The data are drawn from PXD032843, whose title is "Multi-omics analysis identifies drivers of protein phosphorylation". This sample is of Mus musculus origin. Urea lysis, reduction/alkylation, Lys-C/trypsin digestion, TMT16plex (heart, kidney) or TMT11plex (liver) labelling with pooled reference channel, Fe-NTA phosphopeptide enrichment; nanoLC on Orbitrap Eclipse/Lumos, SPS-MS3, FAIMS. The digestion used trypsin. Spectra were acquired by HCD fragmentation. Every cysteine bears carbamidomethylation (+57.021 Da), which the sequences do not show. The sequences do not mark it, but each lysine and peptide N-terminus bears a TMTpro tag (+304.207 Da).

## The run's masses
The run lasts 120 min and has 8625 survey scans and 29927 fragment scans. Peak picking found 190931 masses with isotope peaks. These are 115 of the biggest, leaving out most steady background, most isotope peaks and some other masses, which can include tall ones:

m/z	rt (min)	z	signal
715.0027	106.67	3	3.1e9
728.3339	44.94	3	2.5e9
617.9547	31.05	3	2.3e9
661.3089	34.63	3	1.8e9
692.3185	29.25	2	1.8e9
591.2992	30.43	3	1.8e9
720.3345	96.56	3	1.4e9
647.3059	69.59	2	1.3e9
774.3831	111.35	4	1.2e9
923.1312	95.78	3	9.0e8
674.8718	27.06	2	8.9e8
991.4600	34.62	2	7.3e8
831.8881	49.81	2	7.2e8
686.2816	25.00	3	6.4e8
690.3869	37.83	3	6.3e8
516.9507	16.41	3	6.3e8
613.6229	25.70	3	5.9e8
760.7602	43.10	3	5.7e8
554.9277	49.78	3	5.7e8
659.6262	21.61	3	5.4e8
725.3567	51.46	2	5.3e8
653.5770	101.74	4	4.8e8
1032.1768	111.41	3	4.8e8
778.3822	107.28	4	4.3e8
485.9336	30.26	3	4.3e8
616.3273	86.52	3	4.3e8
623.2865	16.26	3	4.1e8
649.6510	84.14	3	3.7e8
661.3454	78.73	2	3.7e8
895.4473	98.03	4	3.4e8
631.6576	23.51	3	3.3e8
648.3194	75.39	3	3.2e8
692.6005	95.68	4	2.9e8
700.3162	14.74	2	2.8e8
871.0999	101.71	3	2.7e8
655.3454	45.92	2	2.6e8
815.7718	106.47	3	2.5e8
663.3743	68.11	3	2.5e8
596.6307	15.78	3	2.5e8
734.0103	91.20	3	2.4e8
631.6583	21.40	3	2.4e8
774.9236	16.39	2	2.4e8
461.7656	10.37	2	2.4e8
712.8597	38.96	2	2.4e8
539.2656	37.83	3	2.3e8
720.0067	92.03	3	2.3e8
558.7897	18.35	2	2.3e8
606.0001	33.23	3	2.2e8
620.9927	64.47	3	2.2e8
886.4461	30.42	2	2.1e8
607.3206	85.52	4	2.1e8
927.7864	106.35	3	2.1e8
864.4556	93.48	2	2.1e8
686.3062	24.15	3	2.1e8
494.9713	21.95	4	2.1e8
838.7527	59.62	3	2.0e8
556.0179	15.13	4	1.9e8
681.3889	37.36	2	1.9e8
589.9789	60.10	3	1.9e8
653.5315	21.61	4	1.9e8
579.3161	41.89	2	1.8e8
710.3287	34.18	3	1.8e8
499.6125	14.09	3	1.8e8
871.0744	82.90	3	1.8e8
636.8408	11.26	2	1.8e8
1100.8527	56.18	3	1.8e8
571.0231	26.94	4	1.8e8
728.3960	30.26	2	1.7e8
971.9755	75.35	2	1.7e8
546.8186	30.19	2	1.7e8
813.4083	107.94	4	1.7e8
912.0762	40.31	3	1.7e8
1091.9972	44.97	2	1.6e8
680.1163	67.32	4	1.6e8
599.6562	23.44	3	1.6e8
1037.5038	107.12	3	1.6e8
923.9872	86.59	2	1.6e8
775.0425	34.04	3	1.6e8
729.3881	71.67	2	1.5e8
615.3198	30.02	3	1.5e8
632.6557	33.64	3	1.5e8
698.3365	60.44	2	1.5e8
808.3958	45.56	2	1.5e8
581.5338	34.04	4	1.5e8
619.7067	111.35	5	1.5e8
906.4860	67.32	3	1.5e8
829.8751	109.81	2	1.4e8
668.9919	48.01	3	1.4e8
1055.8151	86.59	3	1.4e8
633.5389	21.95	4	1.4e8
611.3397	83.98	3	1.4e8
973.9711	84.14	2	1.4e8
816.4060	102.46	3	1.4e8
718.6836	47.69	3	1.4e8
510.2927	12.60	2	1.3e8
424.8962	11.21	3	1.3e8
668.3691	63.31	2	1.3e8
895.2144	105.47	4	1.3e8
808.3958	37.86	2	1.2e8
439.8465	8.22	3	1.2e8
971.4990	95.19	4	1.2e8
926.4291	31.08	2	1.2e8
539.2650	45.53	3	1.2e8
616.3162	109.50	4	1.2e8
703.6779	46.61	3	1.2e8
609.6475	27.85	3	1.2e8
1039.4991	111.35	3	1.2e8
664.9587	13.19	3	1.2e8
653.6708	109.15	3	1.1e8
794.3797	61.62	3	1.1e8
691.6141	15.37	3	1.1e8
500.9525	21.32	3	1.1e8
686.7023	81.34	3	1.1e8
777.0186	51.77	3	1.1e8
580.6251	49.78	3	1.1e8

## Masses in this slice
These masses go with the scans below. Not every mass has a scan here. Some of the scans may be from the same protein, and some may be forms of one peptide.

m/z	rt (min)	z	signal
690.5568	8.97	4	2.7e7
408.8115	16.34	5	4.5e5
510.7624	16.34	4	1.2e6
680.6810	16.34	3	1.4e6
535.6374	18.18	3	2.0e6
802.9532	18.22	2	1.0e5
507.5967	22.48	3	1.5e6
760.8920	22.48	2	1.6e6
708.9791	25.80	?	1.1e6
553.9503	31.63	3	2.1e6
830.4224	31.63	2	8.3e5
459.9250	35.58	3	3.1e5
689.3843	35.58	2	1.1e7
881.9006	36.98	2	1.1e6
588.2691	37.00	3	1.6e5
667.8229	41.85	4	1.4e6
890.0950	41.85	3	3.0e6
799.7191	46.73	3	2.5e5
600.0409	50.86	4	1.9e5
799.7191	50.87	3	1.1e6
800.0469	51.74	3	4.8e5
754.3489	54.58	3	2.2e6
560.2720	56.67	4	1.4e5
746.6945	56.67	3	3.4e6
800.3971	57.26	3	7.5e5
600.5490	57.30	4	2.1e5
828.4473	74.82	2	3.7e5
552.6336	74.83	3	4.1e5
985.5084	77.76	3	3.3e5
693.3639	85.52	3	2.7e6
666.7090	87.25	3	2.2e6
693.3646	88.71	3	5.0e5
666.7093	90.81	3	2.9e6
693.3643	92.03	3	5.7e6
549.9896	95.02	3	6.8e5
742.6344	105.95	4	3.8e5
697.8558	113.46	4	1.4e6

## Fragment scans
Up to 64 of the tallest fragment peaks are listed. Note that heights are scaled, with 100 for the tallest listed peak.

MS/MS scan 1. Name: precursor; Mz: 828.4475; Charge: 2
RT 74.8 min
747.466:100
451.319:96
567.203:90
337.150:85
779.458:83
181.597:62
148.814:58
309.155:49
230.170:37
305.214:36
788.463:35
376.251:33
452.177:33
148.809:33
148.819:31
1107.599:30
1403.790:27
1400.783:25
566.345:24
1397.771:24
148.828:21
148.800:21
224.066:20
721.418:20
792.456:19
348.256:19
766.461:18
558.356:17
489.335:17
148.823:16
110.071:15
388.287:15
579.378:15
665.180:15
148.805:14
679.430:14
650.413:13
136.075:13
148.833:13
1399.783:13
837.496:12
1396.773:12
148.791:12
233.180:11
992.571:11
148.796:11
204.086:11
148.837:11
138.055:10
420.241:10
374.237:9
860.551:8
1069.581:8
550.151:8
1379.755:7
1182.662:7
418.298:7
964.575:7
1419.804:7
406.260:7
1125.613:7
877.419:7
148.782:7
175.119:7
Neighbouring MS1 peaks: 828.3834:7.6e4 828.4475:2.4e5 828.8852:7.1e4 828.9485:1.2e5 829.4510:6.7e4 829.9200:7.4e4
Ranking:
* ALS(ph)YASLDK [99%]
Peak assignments:
451.319 y1
779.458 p-H3PO4(2+)
305.214 tag ion
376.251 b1
1107.599 b8-H3PO4
566.345 y2
721.418 b4-H3PO4
792.456 b5-H3PO4
348.256 a1
766.461 y4
558.356 b3-H3PO4
489.335 b2
679.430 y3
136.075 Y immonium
837.496 y5
992.571 b7-H3PO4
1069.581 y7-H3PO4
1182.662 y8-H3PO4

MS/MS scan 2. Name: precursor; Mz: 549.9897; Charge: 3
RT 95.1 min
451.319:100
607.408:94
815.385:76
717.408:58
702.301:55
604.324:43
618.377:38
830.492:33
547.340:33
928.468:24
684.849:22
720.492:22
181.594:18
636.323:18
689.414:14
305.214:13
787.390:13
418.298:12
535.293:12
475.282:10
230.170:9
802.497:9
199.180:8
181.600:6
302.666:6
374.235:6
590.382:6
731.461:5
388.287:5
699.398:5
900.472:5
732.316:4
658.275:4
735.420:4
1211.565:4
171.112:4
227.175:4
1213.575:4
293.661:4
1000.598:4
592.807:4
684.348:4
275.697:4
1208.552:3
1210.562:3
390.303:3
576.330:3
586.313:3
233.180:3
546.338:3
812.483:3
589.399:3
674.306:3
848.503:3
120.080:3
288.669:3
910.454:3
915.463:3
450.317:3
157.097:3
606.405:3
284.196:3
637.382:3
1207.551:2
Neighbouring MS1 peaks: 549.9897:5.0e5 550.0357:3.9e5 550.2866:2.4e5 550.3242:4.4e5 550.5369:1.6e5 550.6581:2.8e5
Ranking:
* S(ph)TELLLGVK [65%]
* ST(ph)ELLLGVK [35%]
Peak assignments (top candidate):
451.319 y1
607.408 y3
815.385 b4
717.408 b4-H3PO4
702.301 b3
604.324 b3-H3PO4
830.492 b5-H3PO4
928.468 b5
720.492 y4
305.214 tag ion
787.390 a4
475.282 b2-H3PO4
199.180 int. LL-CO
590.382 y3-NH3
900.472 a5
171.112 int. LG
227.175 int. LL
1000.598 b7-H3PO4
275.697 y2(2+)
589.399 y3-H2O
674.306 a3
910.454 b5-H2O
157.097 int. GV
284.196 int. LLG

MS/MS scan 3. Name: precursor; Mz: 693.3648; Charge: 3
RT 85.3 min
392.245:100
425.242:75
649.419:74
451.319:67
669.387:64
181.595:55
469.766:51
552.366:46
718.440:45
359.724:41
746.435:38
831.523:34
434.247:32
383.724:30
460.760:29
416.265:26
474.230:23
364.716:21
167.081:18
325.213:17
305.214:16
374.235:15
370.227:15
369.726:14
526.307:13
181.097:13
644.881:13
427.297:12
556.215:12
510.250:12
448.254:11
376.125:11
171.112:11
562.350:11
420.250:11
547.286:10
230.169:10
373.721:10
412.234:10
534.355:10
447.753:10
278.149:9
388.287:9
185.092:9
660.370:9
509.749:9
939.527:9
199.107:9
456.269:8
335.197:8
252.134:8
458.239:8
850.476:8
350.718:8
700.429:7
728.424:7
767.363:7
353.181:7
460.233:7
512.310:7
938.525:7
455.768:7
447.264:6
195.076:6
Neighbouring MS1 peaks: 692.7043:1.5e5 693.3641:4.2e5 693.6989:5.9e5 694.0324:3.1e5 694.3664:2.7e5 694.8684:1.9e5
Ranking:
* SPPT(ph)PTALLS(ph)PTK [95%]
Peak assignments:
392.245 b1
649.419 y3
451.319 y1
669.387 b4-H3PO4
552.366 y2
718.440 y4-H3PO4
359.724 y4-H3PO4(2+)
831.523 y5-H3PO4
416.265 y5-H3PO4(2+)
325.213 y3(2+)
305.214 tag ion
181.097 int. PT-H2O
376.125 int. PPT(ph)
171.112 int. PT-CO
534.355 y2-H2O
199.107 int. PT
767.363 b4
938.525 b7-H3PO4

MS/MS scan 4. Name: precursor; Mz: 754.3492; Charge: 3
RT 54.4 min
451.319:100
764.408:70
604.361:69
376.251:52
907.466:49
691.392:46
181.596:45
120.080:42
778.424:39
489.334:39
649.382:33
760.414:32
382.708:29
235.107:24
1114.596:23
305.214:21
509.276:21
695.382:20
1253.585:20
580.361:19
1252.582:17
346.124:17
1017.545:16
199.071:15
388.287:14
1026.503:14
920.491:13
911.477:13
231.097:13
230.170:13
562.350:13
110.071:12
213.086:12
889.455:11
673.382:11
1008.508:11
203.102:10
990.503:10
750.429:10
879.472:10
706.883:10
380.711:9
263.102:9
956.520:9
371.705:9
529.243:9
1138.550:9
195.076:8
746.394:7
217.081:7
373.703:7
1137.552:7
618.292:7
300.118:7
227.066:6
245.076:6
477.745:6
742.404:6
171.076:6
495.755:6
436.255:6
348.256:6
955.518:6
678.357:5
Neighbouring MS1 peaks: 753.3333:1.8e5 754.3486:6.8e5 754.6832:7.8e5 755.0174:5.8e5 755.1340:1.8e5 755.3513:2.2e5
Ranking:
* AIDSSETEDFDS(ph)EK [99%]
Peak assignments:
451.319 y1
764.408 y4-H3PO4
604.361 b3
376.251 b1
907.466 b6
691.392 b4
120.080 F immonium
778.424 b5
489.334 b2
649.382 y3-H3PO4
760.414 b5-H2O
382.708 y4-H3PO4(2+)
235.107 int. DF-CO
305.214 tag ion
1253.585 b9 iso1
580.361 y2
1252.582 b9
346.124 int. TED
199.071 int. SE-H2O
1026.503 y6-H3PO4
911.477 y5-H3PO4
231.097 int. ET
562.350 y2-H2O
213.086 int. ET-H2O
889.455 b6-H2O
673.382 b4-H2O
1008.508 b7
203.102 int. ET-CO
990.503 b7-H2O
750.429 a5
879.472 a6
263.102 int. DF
1138.550 b8 iso1
217.081 int. SE
1137.552 b8
227.066 int. ED-H2O
245.076 int. ED
348.256 a1

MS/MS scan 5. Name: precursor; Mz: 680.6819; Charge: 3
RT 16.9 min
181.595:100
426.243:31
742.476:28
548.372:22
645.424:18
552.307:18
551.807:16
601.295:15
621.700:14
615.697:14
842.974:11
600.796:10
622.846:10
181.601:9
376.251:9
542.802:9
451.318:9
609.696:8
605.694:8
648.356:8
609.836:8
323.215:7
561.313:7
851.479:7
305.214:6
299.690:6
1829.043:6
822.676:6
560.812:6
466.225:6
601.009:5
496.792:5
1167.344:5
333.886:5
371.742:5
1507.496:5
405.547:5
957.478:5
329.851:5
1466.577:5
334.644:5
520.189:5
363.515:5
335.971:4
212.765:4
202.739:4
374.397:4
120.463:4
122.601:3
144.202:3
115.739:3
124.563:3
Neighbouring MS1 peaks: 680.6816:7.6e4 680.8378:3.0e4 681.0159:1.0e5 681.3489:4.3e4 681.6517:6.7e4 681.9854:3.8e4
Ranking:
* HRPSS(ph)PAT(ph)PPPK [90%]
* HRPS(ph)SPAT(ph)PPPK [5%]
Peak assignments (top candidate):
426.243 b5-H3PO4(2+)
742.476 y4
548.372 y2
645.424 y3
600.796 b8-H3PO4(2+)
451.318 y1
323.215 y3(2+)
851.479 b5-H3PO4
305.214 tag ion
299.690 b2(2+)
466.225 b5-H2O(2+)
371.742 y4(2+)

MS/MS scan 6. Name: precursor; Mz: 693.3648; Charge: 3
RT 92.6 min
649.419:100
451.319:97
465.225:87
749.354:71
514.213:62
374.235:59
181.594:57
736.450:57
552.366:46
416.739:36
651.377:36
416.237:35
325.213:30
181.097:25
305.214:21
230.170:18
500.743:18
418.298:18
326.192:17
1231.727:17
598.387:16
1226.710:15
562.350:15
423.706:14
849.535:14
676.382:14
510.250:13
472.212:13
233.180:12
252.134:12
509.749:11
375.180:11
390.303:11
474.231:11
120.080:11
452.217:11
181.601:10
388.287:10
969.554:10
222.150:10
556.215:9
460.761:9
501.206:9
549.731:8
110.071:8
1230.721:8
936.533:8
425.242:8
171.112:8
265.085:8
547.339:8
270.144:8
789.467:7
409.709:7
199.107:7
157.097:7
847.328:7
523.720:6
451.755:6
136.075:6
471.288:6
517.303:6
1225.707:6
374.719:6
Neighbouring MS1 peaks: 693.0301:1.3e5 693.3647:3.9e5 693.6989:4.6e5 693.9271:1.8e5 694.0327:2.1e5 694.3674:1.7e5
The same precursor as scan 3, but 7 min later. A modification may sit on another residue here, which would move the fragments between the two sites. The peaks in common include that scan's y1, y2, y3 and y3(2+).
Ranking:
* S(ph)PPT(ph)PTALLSPTK [99%]
Peak assignments:
649.419 y3
451.319 y1
749.354 b4-H3PO4
736.450 y4
552.366 y2
325.213 y3(2+)
305.214 tag ion
849.535 y5
472.212 b1
252.134 int. PTA-H2O
270.144 int. PTA
847.328 b4
471.288 b2-H3PO4

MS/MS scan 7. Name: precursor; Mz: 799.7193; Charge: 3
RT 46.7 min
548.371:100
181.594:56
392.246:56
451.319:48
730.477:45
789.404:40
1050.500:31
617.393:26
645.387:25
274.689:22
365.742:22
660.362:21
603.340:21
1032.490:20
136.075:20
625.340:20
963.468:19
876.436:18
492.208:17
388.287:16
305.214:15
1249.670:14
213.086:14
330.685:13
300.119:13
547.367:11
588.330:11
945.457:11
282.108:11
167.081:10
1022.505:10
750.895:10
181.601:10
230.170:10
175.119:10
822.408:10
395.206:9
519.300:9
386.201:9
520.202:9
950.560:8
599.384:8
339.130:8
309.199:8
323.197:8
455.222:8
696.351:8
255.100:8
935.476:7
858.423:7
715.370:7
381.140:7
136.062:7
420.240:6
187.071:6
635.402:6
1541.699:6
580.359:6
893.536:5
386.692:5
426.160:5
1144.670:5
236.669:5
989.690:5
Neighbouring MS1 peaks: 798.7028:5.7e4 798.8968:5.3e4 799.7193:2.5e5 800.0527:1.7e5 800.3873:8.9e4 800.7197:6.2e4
Ranking:
* SPNGESSSPDSGYLS(ph)PK [99%]
Peak assignments:
548.371 y2
392.246 b1
451.319 y1
730.477 y4-H3PO4
789.404 b5
1050.500 b8
617.393 y3-H3PO4
274.689 y2(2+)
365.742 y4-H3PO4(2+)
660.362 b4
603.340 b3
1032.490 b8-H2O
136.075 Y immonium
625.340 y9-H3PO4(2+)
963.468 b7
876.436 b6
305.214 tag ion
1249.670 y9-H3PO4
213.086 int. PD
300.119 int. SPD
945.457 b7-H2O
282.108 int. SPD-H2O
1022.505 a8
519.300 y7-H3PO4(2+)
520.202 int. PDSGY
950.560 y6-H3PO4
309.199 y3-H3PO4(2+)
935.476 a7
858.423 b6-H2O
715.370 y3
187.071 int. GE
893.536 y5-H3PO4

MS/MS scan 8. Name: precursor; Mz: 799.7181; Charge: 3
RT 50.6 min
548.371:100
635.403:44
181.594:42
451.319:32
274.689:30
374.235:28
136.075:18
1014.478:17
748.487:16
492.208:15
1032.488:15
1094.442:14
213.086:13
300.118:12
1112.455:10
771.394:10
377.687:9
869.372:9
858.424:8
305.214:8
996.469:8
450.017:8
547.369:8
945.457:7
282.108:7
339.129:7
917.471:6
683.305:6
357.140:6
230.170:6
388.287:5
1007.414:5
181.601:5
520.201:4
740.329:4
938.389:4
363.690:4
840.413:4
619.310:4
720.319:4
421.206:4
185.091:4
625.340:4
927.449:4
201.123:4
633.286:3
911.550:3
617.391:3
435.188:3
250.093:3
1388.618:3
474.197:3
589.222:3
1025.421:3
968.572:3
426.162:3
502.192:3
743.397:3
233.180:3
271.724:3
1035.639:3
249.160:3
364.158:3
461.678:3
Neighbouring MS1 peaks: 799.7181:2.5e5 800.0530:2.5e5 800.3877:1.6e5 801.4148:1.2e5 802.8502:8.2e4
The same precursor as scan 7, but 4 min later. A modification may sit on another residue here, which would move the fragments between the two sites. Shared peaks include that scan's y1, y2 and y2(2+).
Ranking:
* S(ph)PNGESSSPDSGYLSPK [99%]
Peak assignments:
548.371 y2
635.403 y3
451.319 y1
274.689 y2(2+)
136.075 Y immonium
748.487 y4
1032.488 b8-H3PO4
213.086 int. PD
300.118 int. SPD
1112.455 b8-H2O
771.394 b5-H3PO4
869.372 b5
858.424 b6-H3PO4
305.214 tag ion
945.457 b7-H3PO4
282.108 int. SPD-H2O
683.305 b3
357.140 int. PDSG
520.201 int. PDSGY
740.329 b4
938.389 b6-H2O
421.206 int. SGYL
185.091 int. SP
625.340 y9-H2O(2+)
201.123 int. LS
633.286 int. PDSGYL
911.550 y5
617.391 y3-H2O
1388.618 b12-H3PO4
1025.421 b7-H2O
968.572 y6

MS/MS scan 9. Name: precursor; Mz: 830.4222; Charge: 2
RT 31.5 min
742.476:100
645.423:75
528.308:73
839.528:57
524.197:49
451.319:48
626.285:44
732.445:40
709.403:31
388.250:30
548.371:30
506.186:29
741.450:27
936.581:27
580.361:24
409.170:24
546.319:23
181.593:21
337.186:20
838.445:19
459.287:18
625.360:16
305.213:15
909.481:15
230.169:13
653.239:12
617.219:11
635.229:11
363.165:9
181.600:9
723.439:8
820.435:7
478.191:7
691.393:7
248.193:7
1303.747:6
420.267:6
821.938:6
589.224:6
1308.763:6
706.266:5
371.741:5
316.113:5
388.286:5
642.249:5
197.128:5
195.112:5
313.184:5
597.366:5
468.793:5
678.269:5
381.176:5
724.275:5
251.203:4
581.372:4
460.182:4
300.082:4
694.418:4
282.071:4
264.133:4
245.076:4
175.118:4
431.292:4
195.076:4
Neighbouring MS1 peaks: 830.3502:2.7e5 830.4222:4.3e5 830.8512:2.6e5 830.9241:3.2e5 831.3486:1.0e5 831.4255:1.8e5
Ranking:
* T(ph)AS(ph)PPPPPK [99%]
Peak assignments:
742.476 y4
645.423 y3
839.528 y5
451.319 y1
626.285 b3-H3PO4
548.371 y2
936.581 y6
459.287 b2-H3PO4
305.213 tag ion
420.267 y5(2+)
371.741 y4(2+)
468.793 y6(2+)

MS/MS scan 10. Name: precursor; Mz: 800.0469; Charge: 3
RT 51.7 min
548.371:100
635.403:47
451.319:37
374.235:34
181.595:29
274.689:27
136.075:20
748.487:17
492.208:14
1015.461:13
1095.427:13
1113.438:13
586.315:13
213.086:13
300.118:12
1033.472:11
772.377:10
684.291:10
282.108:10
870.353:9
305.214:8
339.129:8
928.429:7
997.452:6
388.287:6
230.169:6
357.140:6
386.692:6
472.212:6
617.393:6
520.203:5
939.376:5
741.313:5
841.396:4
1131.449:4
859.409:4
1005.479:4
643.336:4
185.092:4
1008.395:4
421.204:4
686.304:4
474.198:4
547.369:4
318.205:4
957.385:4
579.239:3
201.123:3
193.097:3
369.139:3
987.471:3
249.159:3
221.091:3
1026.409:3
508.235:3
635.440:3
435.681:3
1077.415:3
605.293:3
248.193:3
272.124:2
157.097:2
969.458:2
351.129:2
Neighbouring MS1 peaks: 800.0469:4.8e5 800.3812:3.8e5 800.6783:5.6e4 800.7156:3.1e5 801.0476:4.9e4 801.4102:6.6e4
Ranking:
* SPN(deam)GES(ph)SSPDSGYLSPK [30%]
* anything else [70%]
Peak assignments:
548.371 y2
635.403 y3
451.319 y1
274.689 y2(2+)
136.075 Y immonium
748.487 y4
1113.438 b8-H2O
586.315 b3-H2O
213.086 int. PN(deam)
300.118 int. SPD
1033.472 b8-H3PO4
772.377 b5-H2O
282.108 int. SPD-H2O
305.214 tag ion
357.140 int. PDSG
617.393 y3-H2O
520.203 int. PDSGY
939.376 b6-H2O
1131.449 b8
859.409 b6-H3PO4
643.336 b4-H2O
185.092 int. SP
421.204 int. SGYL
318.205 y3(2+)
957.385 b6
201.123 int. LS
193.097 int. GY-CO
221.091 int. GY
1026.409 b7-H2O
272.124 int. SSP
157.097 int. SP-CO

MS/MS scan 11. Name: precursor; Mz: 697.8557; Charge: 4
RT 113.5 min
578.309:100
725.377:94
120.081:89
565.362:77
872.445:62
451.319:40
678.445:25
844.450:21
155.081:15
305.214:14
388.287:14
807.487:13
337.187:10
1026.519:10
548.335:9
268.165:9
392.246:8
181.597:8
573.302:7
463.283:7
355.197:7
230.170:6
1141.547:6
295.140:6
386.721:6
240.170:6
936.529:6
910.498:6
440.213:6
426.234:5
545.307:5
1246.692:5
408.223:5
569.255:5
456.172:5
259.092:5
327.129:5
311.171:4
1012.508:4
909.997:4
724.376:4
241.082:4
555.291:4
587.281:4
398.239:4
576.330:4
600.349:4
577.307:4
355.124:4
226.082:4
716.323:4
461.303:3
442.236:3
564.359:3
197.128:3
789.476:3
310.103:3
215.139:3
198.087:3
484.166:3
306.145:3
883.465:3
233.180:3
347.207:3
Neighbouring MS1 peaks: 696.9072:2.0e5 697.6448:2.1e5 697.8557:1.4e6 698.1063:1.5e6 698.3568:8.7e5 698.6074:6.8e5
Ranking:
* SADFFPGLSAFLS(ph)QEEINK [80%]
* SADFFPGLS(ph)AFLSQEEINK [20%]
Peak assignments (top candidate):
578.309 b3
725.377 b4
120.081 F immonium
565.362 y2
872.445 b5
451.319 y1
678.445 y3
844.450 a5
155.081 int. PG
305.214 tag ion
807.487 y4
1026.519 b7
548.335 y2-NH3
268.165 int. PGL
392.246 b1
573.302 int. PGLSAF
463.283 b2
355.197 int. PGLS
936.529 y5
910.498 y14-H3PO4(2+) iso1
426.234 int. PGLSA
1246.692 y8-H3PO4
259.092 int. EE
909.997 y14-H3PO4(2+)
241.082 int. EE-H2O
789.476 y4-H2O
306.145 int. SAF

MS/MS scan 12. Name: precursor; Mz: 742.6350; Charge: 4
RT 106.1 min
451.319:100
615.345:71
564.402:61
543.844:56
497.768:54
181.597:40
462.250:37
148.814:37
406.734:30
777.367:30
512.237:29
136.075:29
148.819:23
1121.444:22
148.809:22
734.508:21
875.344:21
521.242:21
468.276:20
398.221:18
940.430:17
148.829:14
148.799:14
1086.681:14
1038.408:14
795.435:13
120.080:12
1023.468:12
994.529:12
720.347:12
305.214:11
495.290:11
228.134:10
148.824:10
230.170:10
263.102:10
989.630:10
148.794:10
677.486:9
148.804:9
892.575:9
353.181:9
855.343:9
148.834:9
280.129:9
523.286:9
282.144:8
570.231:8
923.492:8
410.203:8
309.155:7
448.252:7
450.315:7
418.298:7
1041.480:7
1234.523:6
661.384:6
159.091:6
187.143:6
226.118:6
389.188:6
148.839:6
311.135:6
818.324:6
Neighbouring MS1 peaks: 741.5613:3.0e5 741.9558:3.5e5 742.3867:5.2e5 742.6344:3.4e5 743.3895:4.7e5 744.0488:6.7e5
Ranking:
* SDS(ph)SGGYTLSDVIQSPPSAGLLK [55%]
* SDSS(ph)GGYTLSDVIQSPPSAGLLK [35%]
* S(ph)DSSGGYTLSDVIQSPPSAGLLK [10%]
Peak assignments (top candidate):
451.319 y1
564.402 y2
543.844 y8(2+)
777.367 b6-H3PO4
136.075 Y immonium
1121.444 b8-H2O
734.508 y4
875.344 b6
940.430 b7-H3PO4
1086.681 y8
1038.408 b7
720.347 b5-H3PO4
305.214 tag ion
989.630 y7
677.486 y3
892.575 y6
353.181 int. PPSA
523.286 int. PPSAGL
282.144 int. SPP
410.203 int. QSPP
1041.480 b8-H3PO4
1234.523 b9-H2O
818.324 b5

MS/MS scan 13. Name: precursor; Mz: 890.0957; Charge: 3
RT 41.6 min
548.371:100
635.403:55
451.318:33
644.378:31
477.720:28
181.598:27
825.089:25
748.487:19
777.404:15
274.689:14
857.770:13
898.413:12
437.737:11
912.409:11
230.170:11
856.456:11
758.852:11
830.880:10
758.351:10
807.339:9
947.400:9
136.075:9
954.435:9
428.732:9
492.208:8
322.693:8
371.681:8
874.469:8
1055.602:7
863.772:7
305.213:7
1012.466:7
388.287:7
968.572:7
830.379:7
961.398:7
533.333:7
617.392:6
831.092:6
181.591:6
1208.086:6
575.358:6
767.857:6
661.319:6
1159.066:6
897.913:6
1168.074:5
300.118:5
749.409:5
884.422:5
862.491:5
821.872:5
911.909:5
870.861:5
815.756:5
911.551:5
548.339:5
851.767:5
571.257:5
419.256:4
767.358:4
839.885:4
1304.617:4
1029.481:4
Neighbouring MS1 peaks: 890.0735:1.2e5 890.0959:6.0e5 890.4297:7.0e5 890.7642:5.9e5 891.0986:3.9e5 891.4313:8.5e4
Against scan 7, the neutral mass is about 271.13 Da heavier. The peaks in common include that scan's y1, y2 and y2(2+). Shifted by that mass: that scan's b3 to 874.469 (b5 here).
Ranking:
* NRSPN(deam)GES(ph)SSPDSGYLSPK [90%]
Peak assignments:
548.371 y2
635.403 y3
451.318 y1
644.378 b3-H2O
748.487 y4
274.689 y2(2+)
898.413 y14(2+) iso1
437.737 b5(2+)
856.456 b5-H2O
758.852 b12-H3PO4(2+) iso1
830.880 b14-H3PO4(2+) iso1
758.351 b12-H3PO4(2+)
807.339 b12(2+)
136.075 Y immonium
428.732 b5-H2O(2+)
322.693 b3-H2O(2+)
874.469 b5
1055.602 y7
305.213 tag ion
968.572 y6
830.379 b14-H3PO4(2+)
617.392 y3-H2O
575.358 b2
897.913 y14(2+)
300.118 int. SPN(deam)
884.422 p-NH3(3+)
911.909 b15-H3PO4(2+)
870.861 b14-NH3(2+)
911.551 y5
419.256 b1

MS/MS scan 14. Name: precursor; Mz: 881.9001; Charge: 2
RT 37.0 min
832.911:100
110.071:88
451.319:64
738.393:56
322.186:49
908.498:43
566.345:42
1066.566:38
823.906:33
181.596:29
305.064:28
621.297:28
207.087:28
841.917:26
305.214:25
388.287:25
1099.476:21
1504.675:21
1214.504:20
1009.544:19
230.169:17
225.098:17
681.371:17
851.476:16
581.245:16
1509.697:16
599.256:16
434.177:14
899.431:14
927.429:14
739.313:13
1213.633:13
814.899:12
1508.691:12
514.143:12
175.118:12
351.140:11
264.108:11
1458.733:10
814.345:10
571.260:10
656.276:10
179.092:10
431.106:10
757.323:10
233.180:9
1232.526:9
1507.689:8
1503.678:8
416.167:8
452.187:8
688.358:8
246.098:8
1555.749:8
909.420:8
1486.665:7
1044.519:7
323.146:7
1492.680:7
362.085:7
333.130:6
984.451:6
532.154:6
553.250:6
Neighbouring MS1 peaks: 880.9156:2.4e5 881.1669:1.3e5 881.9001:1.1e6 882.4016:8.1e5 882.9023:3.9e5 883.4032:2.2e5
Ranking:
* QGS(ph)EIQDSPDFR [90%]
Peak assignments:
832.911 p-H3PO4(2+)
322.186 y2
621.297 y5
305.214 tag ion
899.431 b5
175.118 y1
688.358 b4-H3PO4
1044.519 b7-H3PO4

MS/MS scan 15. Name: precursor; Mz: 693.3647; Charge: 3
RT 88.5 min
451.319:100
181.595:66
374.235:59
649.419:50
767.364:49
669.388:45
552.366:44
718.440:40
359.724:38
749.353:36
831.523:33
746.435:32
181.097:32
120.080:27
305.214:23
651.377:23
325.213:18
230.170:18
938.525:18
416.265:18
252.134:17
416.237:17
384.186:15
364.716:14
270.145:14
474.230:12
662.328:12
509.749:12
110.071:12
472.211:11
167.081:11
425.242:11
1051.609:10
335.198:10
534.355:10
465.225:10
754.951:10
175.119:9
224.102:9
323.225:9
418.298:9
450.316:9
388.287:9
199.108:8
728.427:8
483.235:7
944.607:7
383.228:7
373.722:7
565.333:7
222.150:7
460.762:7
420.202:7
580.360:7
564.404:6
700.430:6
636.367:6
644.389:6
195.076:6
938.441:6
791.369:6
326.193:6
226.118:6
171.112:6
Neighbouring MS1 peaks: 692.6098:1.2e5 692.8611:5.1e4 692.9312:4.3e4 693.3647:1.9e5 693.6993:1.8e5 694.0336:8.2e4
Same precursor as scan 3, but 3 min later. A modification may sit on another residue here, which would move the fragments between the two sites. The peaks in common include scan 3's b4, y1, y2, y3 and y3(2+).
Ranking:
* S(ph)PPTPTALLS(ph)PTK [99%]
Peak assignments:
451.319 y1
649.419 y3
767.364 b4
669.388 b4-H3PO4
552.366 y2
718.440 y4-H3PO4
359.724 y4-H3PO4(2+)
749.353 b4-H2O
831.523 y5-H3PO4
181.097 int. PT-H2O
305.214 tag ion
325.213 y3(2+)
938.525 b7-H3PO4
416.265 y5-H3PO4(2+)
252.134 int. PTA-H2O
270.145 int. PTA
472.211 b1
1051.609 b8-H3PO4
534.355 y2-H2O
754.951 y12-H3PO4(2+)
199.108 int. PT
944.607 y6-H3PO4
383.228 int. PTAL
171.112 int. PT-CO

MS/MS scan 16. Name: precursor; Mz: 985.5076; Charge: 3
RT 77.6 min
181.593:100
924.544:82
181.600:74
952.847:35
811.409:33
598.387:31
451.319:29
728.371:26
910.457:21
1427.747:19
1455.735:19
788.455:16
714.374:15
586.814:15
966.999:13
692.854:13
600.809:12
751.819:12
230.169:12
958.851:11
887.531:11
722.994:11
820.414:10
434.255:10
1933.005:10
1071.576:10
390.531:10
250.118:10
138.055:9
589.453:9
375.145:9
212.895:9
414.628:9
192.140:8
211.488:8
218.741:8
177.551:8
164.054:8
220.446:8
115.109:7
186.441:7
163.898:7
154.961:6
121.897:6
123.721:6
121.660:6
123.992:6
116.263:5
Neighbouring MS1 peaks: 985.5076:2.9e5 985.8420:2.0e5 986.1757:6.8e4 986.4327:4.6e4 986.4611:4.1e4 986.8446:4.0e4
Ranking:
* EASRPPEEPSAPS(ph)PTLPTQFK [80%]
* EASRPPEEPSAPSPT(ph)LPTQFK [20%]
Peak assignments (top candidate):
924.544 y5
952.847 p-H3PO4(3+)
811.409 b13-H3PO4(2+)
598.387 y2
451.319 y1
728.371 b11(2+)
910.457 b15-H3PO4(2+)
1427.747 a11
1455.735 b11
966.999 b16-H3PO4(2+)
692.854 b10(2+)
600.809 b8(2+)
820.414 y12-H2O(2+)
434.255 b1
1933.005 b16-H3PO4
1071.576 b7

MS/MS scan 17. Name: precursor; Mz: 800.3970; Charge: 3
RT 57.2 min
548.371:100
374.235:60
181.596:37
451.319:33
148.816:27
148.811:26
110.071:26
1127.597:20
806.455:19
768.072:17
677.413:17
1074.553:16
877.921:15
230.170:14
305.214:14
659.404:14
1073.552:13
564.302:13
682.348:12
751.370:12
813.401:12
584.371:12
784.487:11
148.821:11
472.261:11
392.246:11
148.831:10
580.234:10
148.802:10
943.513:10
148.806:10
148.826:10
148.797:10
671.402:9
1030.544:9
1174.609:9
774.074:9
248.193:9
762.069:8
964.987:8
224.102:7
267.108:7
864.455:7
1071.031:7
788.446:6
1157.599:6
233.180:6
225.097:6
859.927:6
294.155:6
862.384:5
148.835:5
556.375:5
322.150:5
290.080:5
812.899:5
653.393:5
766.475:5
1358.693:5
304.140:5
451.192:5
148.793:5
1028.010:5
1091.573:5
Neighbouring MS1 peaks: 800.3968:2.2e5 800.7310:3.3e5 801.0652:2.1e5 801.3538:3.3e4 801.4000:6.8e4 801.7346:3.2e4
Ranking:
* S(ph)PISLCETPSHEEPK [99%]
Peak assignments:
548.371 y2
451.319 y1
110.071 H immonium
1127.597 y7
806.455 y4
677.413 y3
1074.553 b7-H3PO4 iso1
305.214 tag ion
659.404 y3-H2O
1073.552 b7-H3PO4
564.302 y7(2+)
682.348 b3
751.370 b4-H2O
584.371 b3-H3PO4
784.487 b5-H3PO4
472.261 y5(2+)
580.234 int. PSHEE
943.513 y5
671.402 b4-H3PO4
1030.544 y6
1174.609 b8-H3PO4
267.108 int. HE
864.455 b5-H2O
788.446 y4-H2O
225.097 int. SH
322.150 int. PSH
290.080 int. CE
812.899 b12-H3PO4(2+)
1358.693 b10-H3PO4
304.140 int. PSH-H2O
451.192 int. PSHE

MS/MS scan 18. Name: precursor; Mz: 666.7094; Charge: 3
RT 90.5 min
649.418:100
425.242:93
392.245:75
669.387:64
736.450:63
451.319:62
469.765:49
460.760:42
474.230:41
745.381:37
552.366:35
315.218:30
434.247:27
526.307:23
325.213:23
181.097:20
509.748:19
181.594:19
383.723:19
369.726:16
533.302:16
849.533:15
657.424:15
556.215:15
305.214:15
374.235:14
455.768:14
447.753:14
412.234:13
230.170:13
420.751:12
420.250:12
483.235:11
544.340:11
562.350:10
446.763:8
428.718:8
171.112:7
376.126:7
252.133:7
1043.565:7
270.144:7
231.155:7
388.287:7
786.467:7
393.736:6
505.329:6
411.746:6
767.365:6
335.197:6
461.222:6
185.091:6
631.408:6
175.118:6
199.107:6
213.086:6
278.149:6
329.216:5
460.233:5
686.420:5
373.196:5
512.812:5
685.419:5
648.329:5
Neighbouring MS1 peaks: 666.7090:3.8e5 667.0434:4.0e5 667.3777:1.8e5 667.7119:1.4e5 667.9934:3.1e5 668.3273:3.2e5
Against scan 15, this peptide measures about 79.97 Da lighter. The peaks in common include scan 15's b4, y1, y2, y3 and y3(2+). Shifted by that mass: scan 15's b1 to 392.245.
Ranking:
* SPPT(ph)PTALLSPTK [95%]
* S(ph)PPTPTALLSPTK [5%]
Peak assignments (top candidate):
649.418 y3
392.245 b1
669.387 b4-H3PO4
736.450 y4
451.319 y1
552.366 y2
325.213 y3(2+)
849.533 y5
305.214 tag ion
376.126 int. PPT(ph)
252.133 int. PTA-H2O
270.144 int. PTA
767.365 b4
631.408 y3-H2O

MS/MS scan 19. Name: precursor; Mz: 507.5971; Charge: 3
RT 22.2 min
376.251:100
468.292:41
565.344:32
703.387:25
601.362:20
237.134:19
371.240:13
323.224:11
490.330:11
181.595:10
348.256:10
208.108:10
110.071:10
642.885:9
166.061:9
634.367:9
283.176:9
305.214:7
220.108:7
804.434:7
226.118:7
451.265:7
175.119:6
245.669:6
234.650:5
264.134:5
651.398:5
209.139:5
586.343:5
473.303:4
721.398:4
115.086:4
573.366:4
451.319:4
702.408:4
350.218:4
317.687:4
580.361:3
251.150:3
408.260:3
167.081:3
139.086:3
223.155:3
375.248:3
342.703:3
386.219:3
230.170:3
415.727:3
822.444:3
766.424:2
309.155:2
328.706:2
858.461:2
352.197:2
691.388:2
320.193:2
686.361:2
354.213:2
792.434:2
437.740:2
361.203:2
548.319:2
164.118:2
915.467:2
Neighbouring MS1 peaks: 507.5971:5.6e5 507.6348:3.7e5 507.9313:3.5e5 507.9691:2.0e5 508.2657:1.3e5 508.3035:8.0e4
Ranking:
* APQTSS(ph)PPPVR [95%]
Peak assignments:
376.251 b1
468.292 y4
565.344 y5
601.362 b3
371.240 y3
348.256 a1
634.367 y6-H3PO4
283.176 y5(2+)
305.214 tag ion
226.118 int. PQ
451.265 y4-NH3
175.119 y1
234.650 y4(2+)
473.303 b2
721.398 y7-H3PO4
573.366 a3
702.408 b4
317.687 y6-H3PO4(2+)
822.444 y8-H3PO4
858.461 b6-H3PO4
354.213 y3-NH3
361.203 y7-H3PO4(2+)
548.319 y5-NH3

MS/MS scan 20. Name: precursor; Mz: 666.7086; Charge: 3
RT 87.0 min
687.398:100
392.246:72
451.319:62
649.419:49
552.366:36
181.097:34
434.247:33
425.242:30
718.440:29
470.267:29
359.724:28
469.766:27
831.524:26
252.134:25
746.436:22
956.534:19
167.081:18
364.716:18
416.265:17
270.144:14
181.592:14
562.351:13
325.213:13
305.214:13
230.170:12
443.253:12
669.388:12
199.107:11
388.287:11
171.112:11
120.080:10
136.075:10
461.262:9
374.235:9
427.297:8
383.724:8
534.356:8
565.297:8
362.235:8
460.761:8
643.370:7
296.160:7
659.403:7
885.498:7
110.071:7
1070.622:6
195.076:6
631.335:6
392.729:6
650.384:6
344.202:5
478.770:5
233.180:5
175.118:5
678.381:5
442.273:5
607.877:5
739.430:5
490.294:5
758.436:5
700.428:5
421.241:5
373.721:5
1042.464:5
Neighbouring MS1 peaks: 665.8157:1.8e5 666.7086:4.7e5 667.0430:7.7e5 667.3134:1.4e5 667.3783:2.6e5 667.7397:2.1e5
Same precursor as scan 18, but 3 min earlier. A modification may sit on another residue here, which would move the fragments between the two sites. Recurring here: that scan's b1, y1, y2, y3 and y3(2+).
Ranking:
* SPPTPTALLS(ph)PTK [99%]
Peak assignments:
687.398 b4
392.246 b1
451.319 y1
649.419 y3
552.366 y2
181.097 int. PT-H2O
718.440 y4-H3PO4
359.724 y4-H3PO4(2+)
831.524 y5-H3PO4
252.134 int. PTA-H2O
956.534 b7
416.265 y5-H3PO4(2+)
270.144 int. PTA
325.213 y3(2+)
305.214 tag ion
669.388 b4-H2O
199.107 int. PT
171.112 int. PT-CO
534.356 y2-H2O
565.297 int. PPTPTA
296.160 int. PPT
659.403 a4
885.498 b6

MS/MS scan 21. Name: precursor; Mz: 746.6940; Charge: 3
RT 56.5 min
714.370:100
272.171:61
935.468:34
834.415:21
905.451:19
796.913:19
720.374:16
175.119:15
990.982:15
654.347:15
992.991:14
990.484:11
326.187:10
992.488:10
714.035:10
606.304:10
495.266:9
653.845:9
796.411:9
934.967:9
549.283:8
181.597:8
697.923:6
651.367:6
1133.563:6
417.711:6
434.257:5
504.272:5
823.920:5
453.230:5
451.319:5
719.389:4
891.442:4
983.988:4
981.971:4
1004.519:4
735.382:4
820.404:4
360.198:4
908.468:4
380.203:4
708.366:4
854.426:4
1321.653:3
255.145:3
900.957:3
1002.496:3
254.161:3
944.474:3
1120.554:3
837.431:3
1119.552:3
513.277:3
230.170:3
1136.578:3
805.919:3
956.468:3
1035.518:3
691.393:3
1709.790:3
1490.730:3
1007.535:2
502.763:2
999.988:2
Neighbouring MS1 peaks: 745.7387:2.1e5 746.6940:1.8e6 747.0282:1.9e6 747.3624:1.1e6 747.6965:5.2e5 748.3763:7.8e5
Ranking:
* EDGIDAVEVAADRPGS(ph)PR [99%]
Peak assignments:
272.171 y2
834.415 b5
905.451 b6
175.119 y1
326.187 y6-H3PO4(2+)
714.035 p-H3PO4(3+)
606.304 b3
495.266 y5-H3PO4
653.845 y13-H3PO4(2+)
796.411 y16-H3PO4(2+)
934.967 b16-H3PO4(2+)
549.283 b2
651.367 y6-H3PO4
1133.563 b8
434.257 b1
504.272 y10-H3PO4(2+)
719.389 b4
1004.519 b7
908.468 y9-H3PO4
255.145 y2-NH3
254.161 y2-H2O
837.431 y8-H3PO4
1136.578 y11-H3PO4
691.393 a4
1007.535 y10-H3PO4

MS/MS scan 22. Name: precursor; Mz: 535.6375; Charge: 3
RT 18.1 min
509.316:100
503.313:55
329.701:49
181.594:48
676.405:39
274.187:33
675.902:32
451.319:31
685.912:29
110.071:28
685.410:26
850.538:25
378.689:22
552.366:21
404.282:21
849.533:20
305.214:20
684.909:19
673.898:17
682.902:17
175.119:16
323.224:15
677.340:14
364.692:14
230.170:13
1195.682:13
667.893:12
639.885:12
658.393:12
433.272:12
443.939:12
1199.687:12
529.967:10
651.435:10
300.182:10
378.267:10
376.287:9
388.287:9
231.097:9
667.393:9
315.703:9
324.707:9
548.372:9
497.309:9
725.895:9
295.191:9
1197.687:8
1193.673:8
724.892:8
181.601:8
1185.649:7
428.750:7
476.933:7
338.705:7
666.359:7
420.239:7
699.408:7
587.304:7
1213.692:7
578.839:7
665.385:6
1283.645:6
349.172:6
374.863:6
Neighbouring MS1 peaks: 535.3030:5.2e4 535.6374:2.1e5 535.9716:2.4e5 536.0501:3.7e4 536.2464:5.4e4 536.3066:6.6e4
Ranking:
* QRS(ph)PTVTK [95%]
Peak assignments:
329.701 b3-H3PO4(2+)
451.319 y1
378.689 b3(2+)
552.366 y2
849.533 y5
305.214 tag ion
658.393 b3-H3PO4
433.272 b1
529.967 p-NH3(3+)
651.435 y3
295.191 b2(2+)
428.750 b5-H3PO4(2+)

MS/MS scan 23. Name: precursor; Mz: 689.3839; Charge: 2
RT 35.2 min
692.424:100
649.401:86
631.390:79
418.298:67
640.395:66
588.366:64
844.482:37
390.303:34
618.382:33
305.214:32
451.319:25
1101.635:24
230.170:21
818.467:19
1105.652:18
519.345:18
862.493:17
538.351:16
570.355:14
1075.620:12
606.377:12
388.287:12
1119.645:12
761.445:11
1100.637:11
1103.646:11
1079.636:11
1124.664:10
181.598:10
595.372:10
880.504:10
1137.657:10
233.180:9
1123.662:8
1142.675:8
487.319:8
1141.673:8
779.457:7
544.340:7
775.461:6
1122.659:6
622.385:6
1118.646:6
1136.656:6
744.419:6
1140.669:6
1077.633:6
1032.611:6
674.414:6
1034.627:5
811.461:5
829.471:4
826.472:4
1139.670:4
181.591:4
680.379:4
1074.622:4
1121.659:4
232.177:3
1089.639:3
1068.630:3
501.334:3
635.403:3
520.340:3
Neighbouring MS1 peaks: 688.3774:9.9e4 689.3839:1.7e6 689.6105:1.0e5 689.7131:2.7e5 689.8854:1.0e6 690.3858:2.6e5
Ranking:
* ITS(ph)PGSK [99%]
Peak assignments:
692.424 y4
418.298 b1
640.395 p-H3PO4(2+)
588.366 b3-H3PO4
390.303 a1
305.214 tag ion
451.319 y1
519.345 b2
862.493 y6-H3PO4
538.351 y2
761.445 y5-H3PO4
595.372 y3
674.414 y4-H2O
829.471 b6-H3PO4
680.379 p-H2O(2+)
501.334 b2-H2O
520.340 y2-H2O

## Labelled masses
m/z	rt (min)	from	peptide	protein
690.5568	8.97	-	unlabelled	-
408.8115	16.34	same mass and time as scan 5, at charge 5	HRPSS(ph)PAT(ph)PPPK (site uncertain)	Srrm1
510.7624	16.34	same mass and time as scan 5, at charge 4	HRPSS(ph)PAT(ph)PPPK (site uncertain)	Srrm1
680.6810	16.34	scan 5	HRPSS(ph)PAT(ph)PPPK (site uncertain)	Srrm1
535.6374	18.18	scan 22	QRS(ph)PTVTK	Srrm1
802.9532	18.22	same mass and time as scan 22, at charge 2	QRS(ph)PTVTK	Srrm1
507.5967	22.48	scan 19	APQTSS(ph)PPPVR	Srrm1
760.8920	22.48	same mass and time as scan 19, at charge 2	APQTSS(ph)PPPVR	Srrm1
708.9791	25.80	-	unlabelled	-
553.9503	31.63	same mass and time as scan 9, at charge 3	T(ph)AS(ph)PPPPPK	Srrm1
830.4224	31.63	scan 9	T(ph)AS(ph)PPPPPK	Srrm1
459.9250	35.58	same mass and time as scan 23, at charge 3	ITS(ph)PGSK	Palld
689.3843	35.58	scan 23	ITS(ph)PGSK	Palld
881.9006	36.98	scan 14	QGS(ph)EIQDSPDFR	Palld
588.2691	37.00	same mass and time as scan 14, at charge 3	QGS(ph)EIQDSPDFR	Palld
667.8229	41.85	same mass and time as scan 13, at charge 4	NRSPN(deam)GES(ph)SSPDSGYLSPK	Palld
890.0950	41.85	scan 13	NRSPN(deam)GES(ph)SSPDSGYLSPK	Palld
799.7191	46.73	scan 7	SPNGESSSPDSGYLS(ph)PK	Palld
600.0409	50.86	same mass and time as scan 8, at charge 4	S(ph)PNGESSSPDSGYLSPK	Palld
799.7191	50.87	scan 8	S(ph)PNGESSSPDSGYLSPK	Palld
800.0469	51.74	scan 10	SPN(deam)GES(ph)SSPDSGYLSPK (only a guess)	Palld, if the peptide is right
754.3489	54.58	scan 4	AIDSSETEDFDS(ph)EK	Palld
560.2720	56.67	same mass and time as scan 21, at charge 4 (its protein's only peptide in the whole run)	EDGIDAVEVAADRPGS(ph)PR	Sde2 (rests on one peptide)
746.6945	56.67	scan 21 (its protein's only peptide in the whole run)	EDGIDAVEVAADRPGS(ph)PR	Sde2 (rests on one peptide)
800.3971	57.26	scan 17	S(ph)PISLCETPSHEEPK	Palld
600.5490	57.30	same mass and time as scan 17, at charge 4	S(ph)PISLCETPSHEEPK	Palld
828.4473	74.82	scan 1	ALS(ph)YASLDK	Rictor
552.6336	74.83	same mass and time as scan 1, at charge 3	ALS(ph)YASLDK	Rictor
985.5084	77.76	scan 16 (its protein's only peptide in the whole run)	EASRPPEEPSAPS(ph)PTLPTQFK (site uncertain)	Nelfa (rests on one peptide)
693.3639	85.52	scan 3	SPPT(ph)PTALLS(ph)PTK	Palld
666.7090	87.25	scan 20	SPPTPTALLS(ph)PTK	Palld
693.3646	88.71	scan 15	S(ph)PPTPTALLS(ph)PTK	Palld
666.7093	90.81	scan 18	SPPT(ph)PTALLSPTK (site uncertain)	Palld
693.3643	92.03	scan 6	S(ph)PPT(ph)PTALLSPTK	Palld
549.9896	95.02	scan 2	S(ph)TELLLGVK (site uncertain)	Rictor
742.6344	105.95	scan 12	SDS(ph)SGGYTLSDVIQSPPSAGLLK (site uncertain)	Ibtk
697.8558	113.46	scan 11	SADFFPGLSAFLS(ph)QEEINK (site uncertain)	Palld

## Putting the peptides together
- Scans 1 and 2: 2 peptides of Rapamycin-insensitive companion of mTOR (Rictor, Q6QI06). These scans cover residues 1382-1390 and 1591-1599 of its 1708 residues.
- Scans 3, 4, 6, 7, 8, 11, 13, 14, 15, 17, 18, 20 and 23: 8 peptides of Palladin (Palld, Q9ET54). These scans cover residues 23-41, 49-62, 71-85, 114-120, 192-210, 484-495 and 639-651 of its 1408 residues. Scan 10 may belong here too.
- Scans 5, 9, 19 and 22: 4 peptides of Serine/arginine repetitive matrix protein 1 (Srrm1, Q52KI8). These scans cover residues 397-408, 633-641, 662-669 and 709-719 of its 946 residues.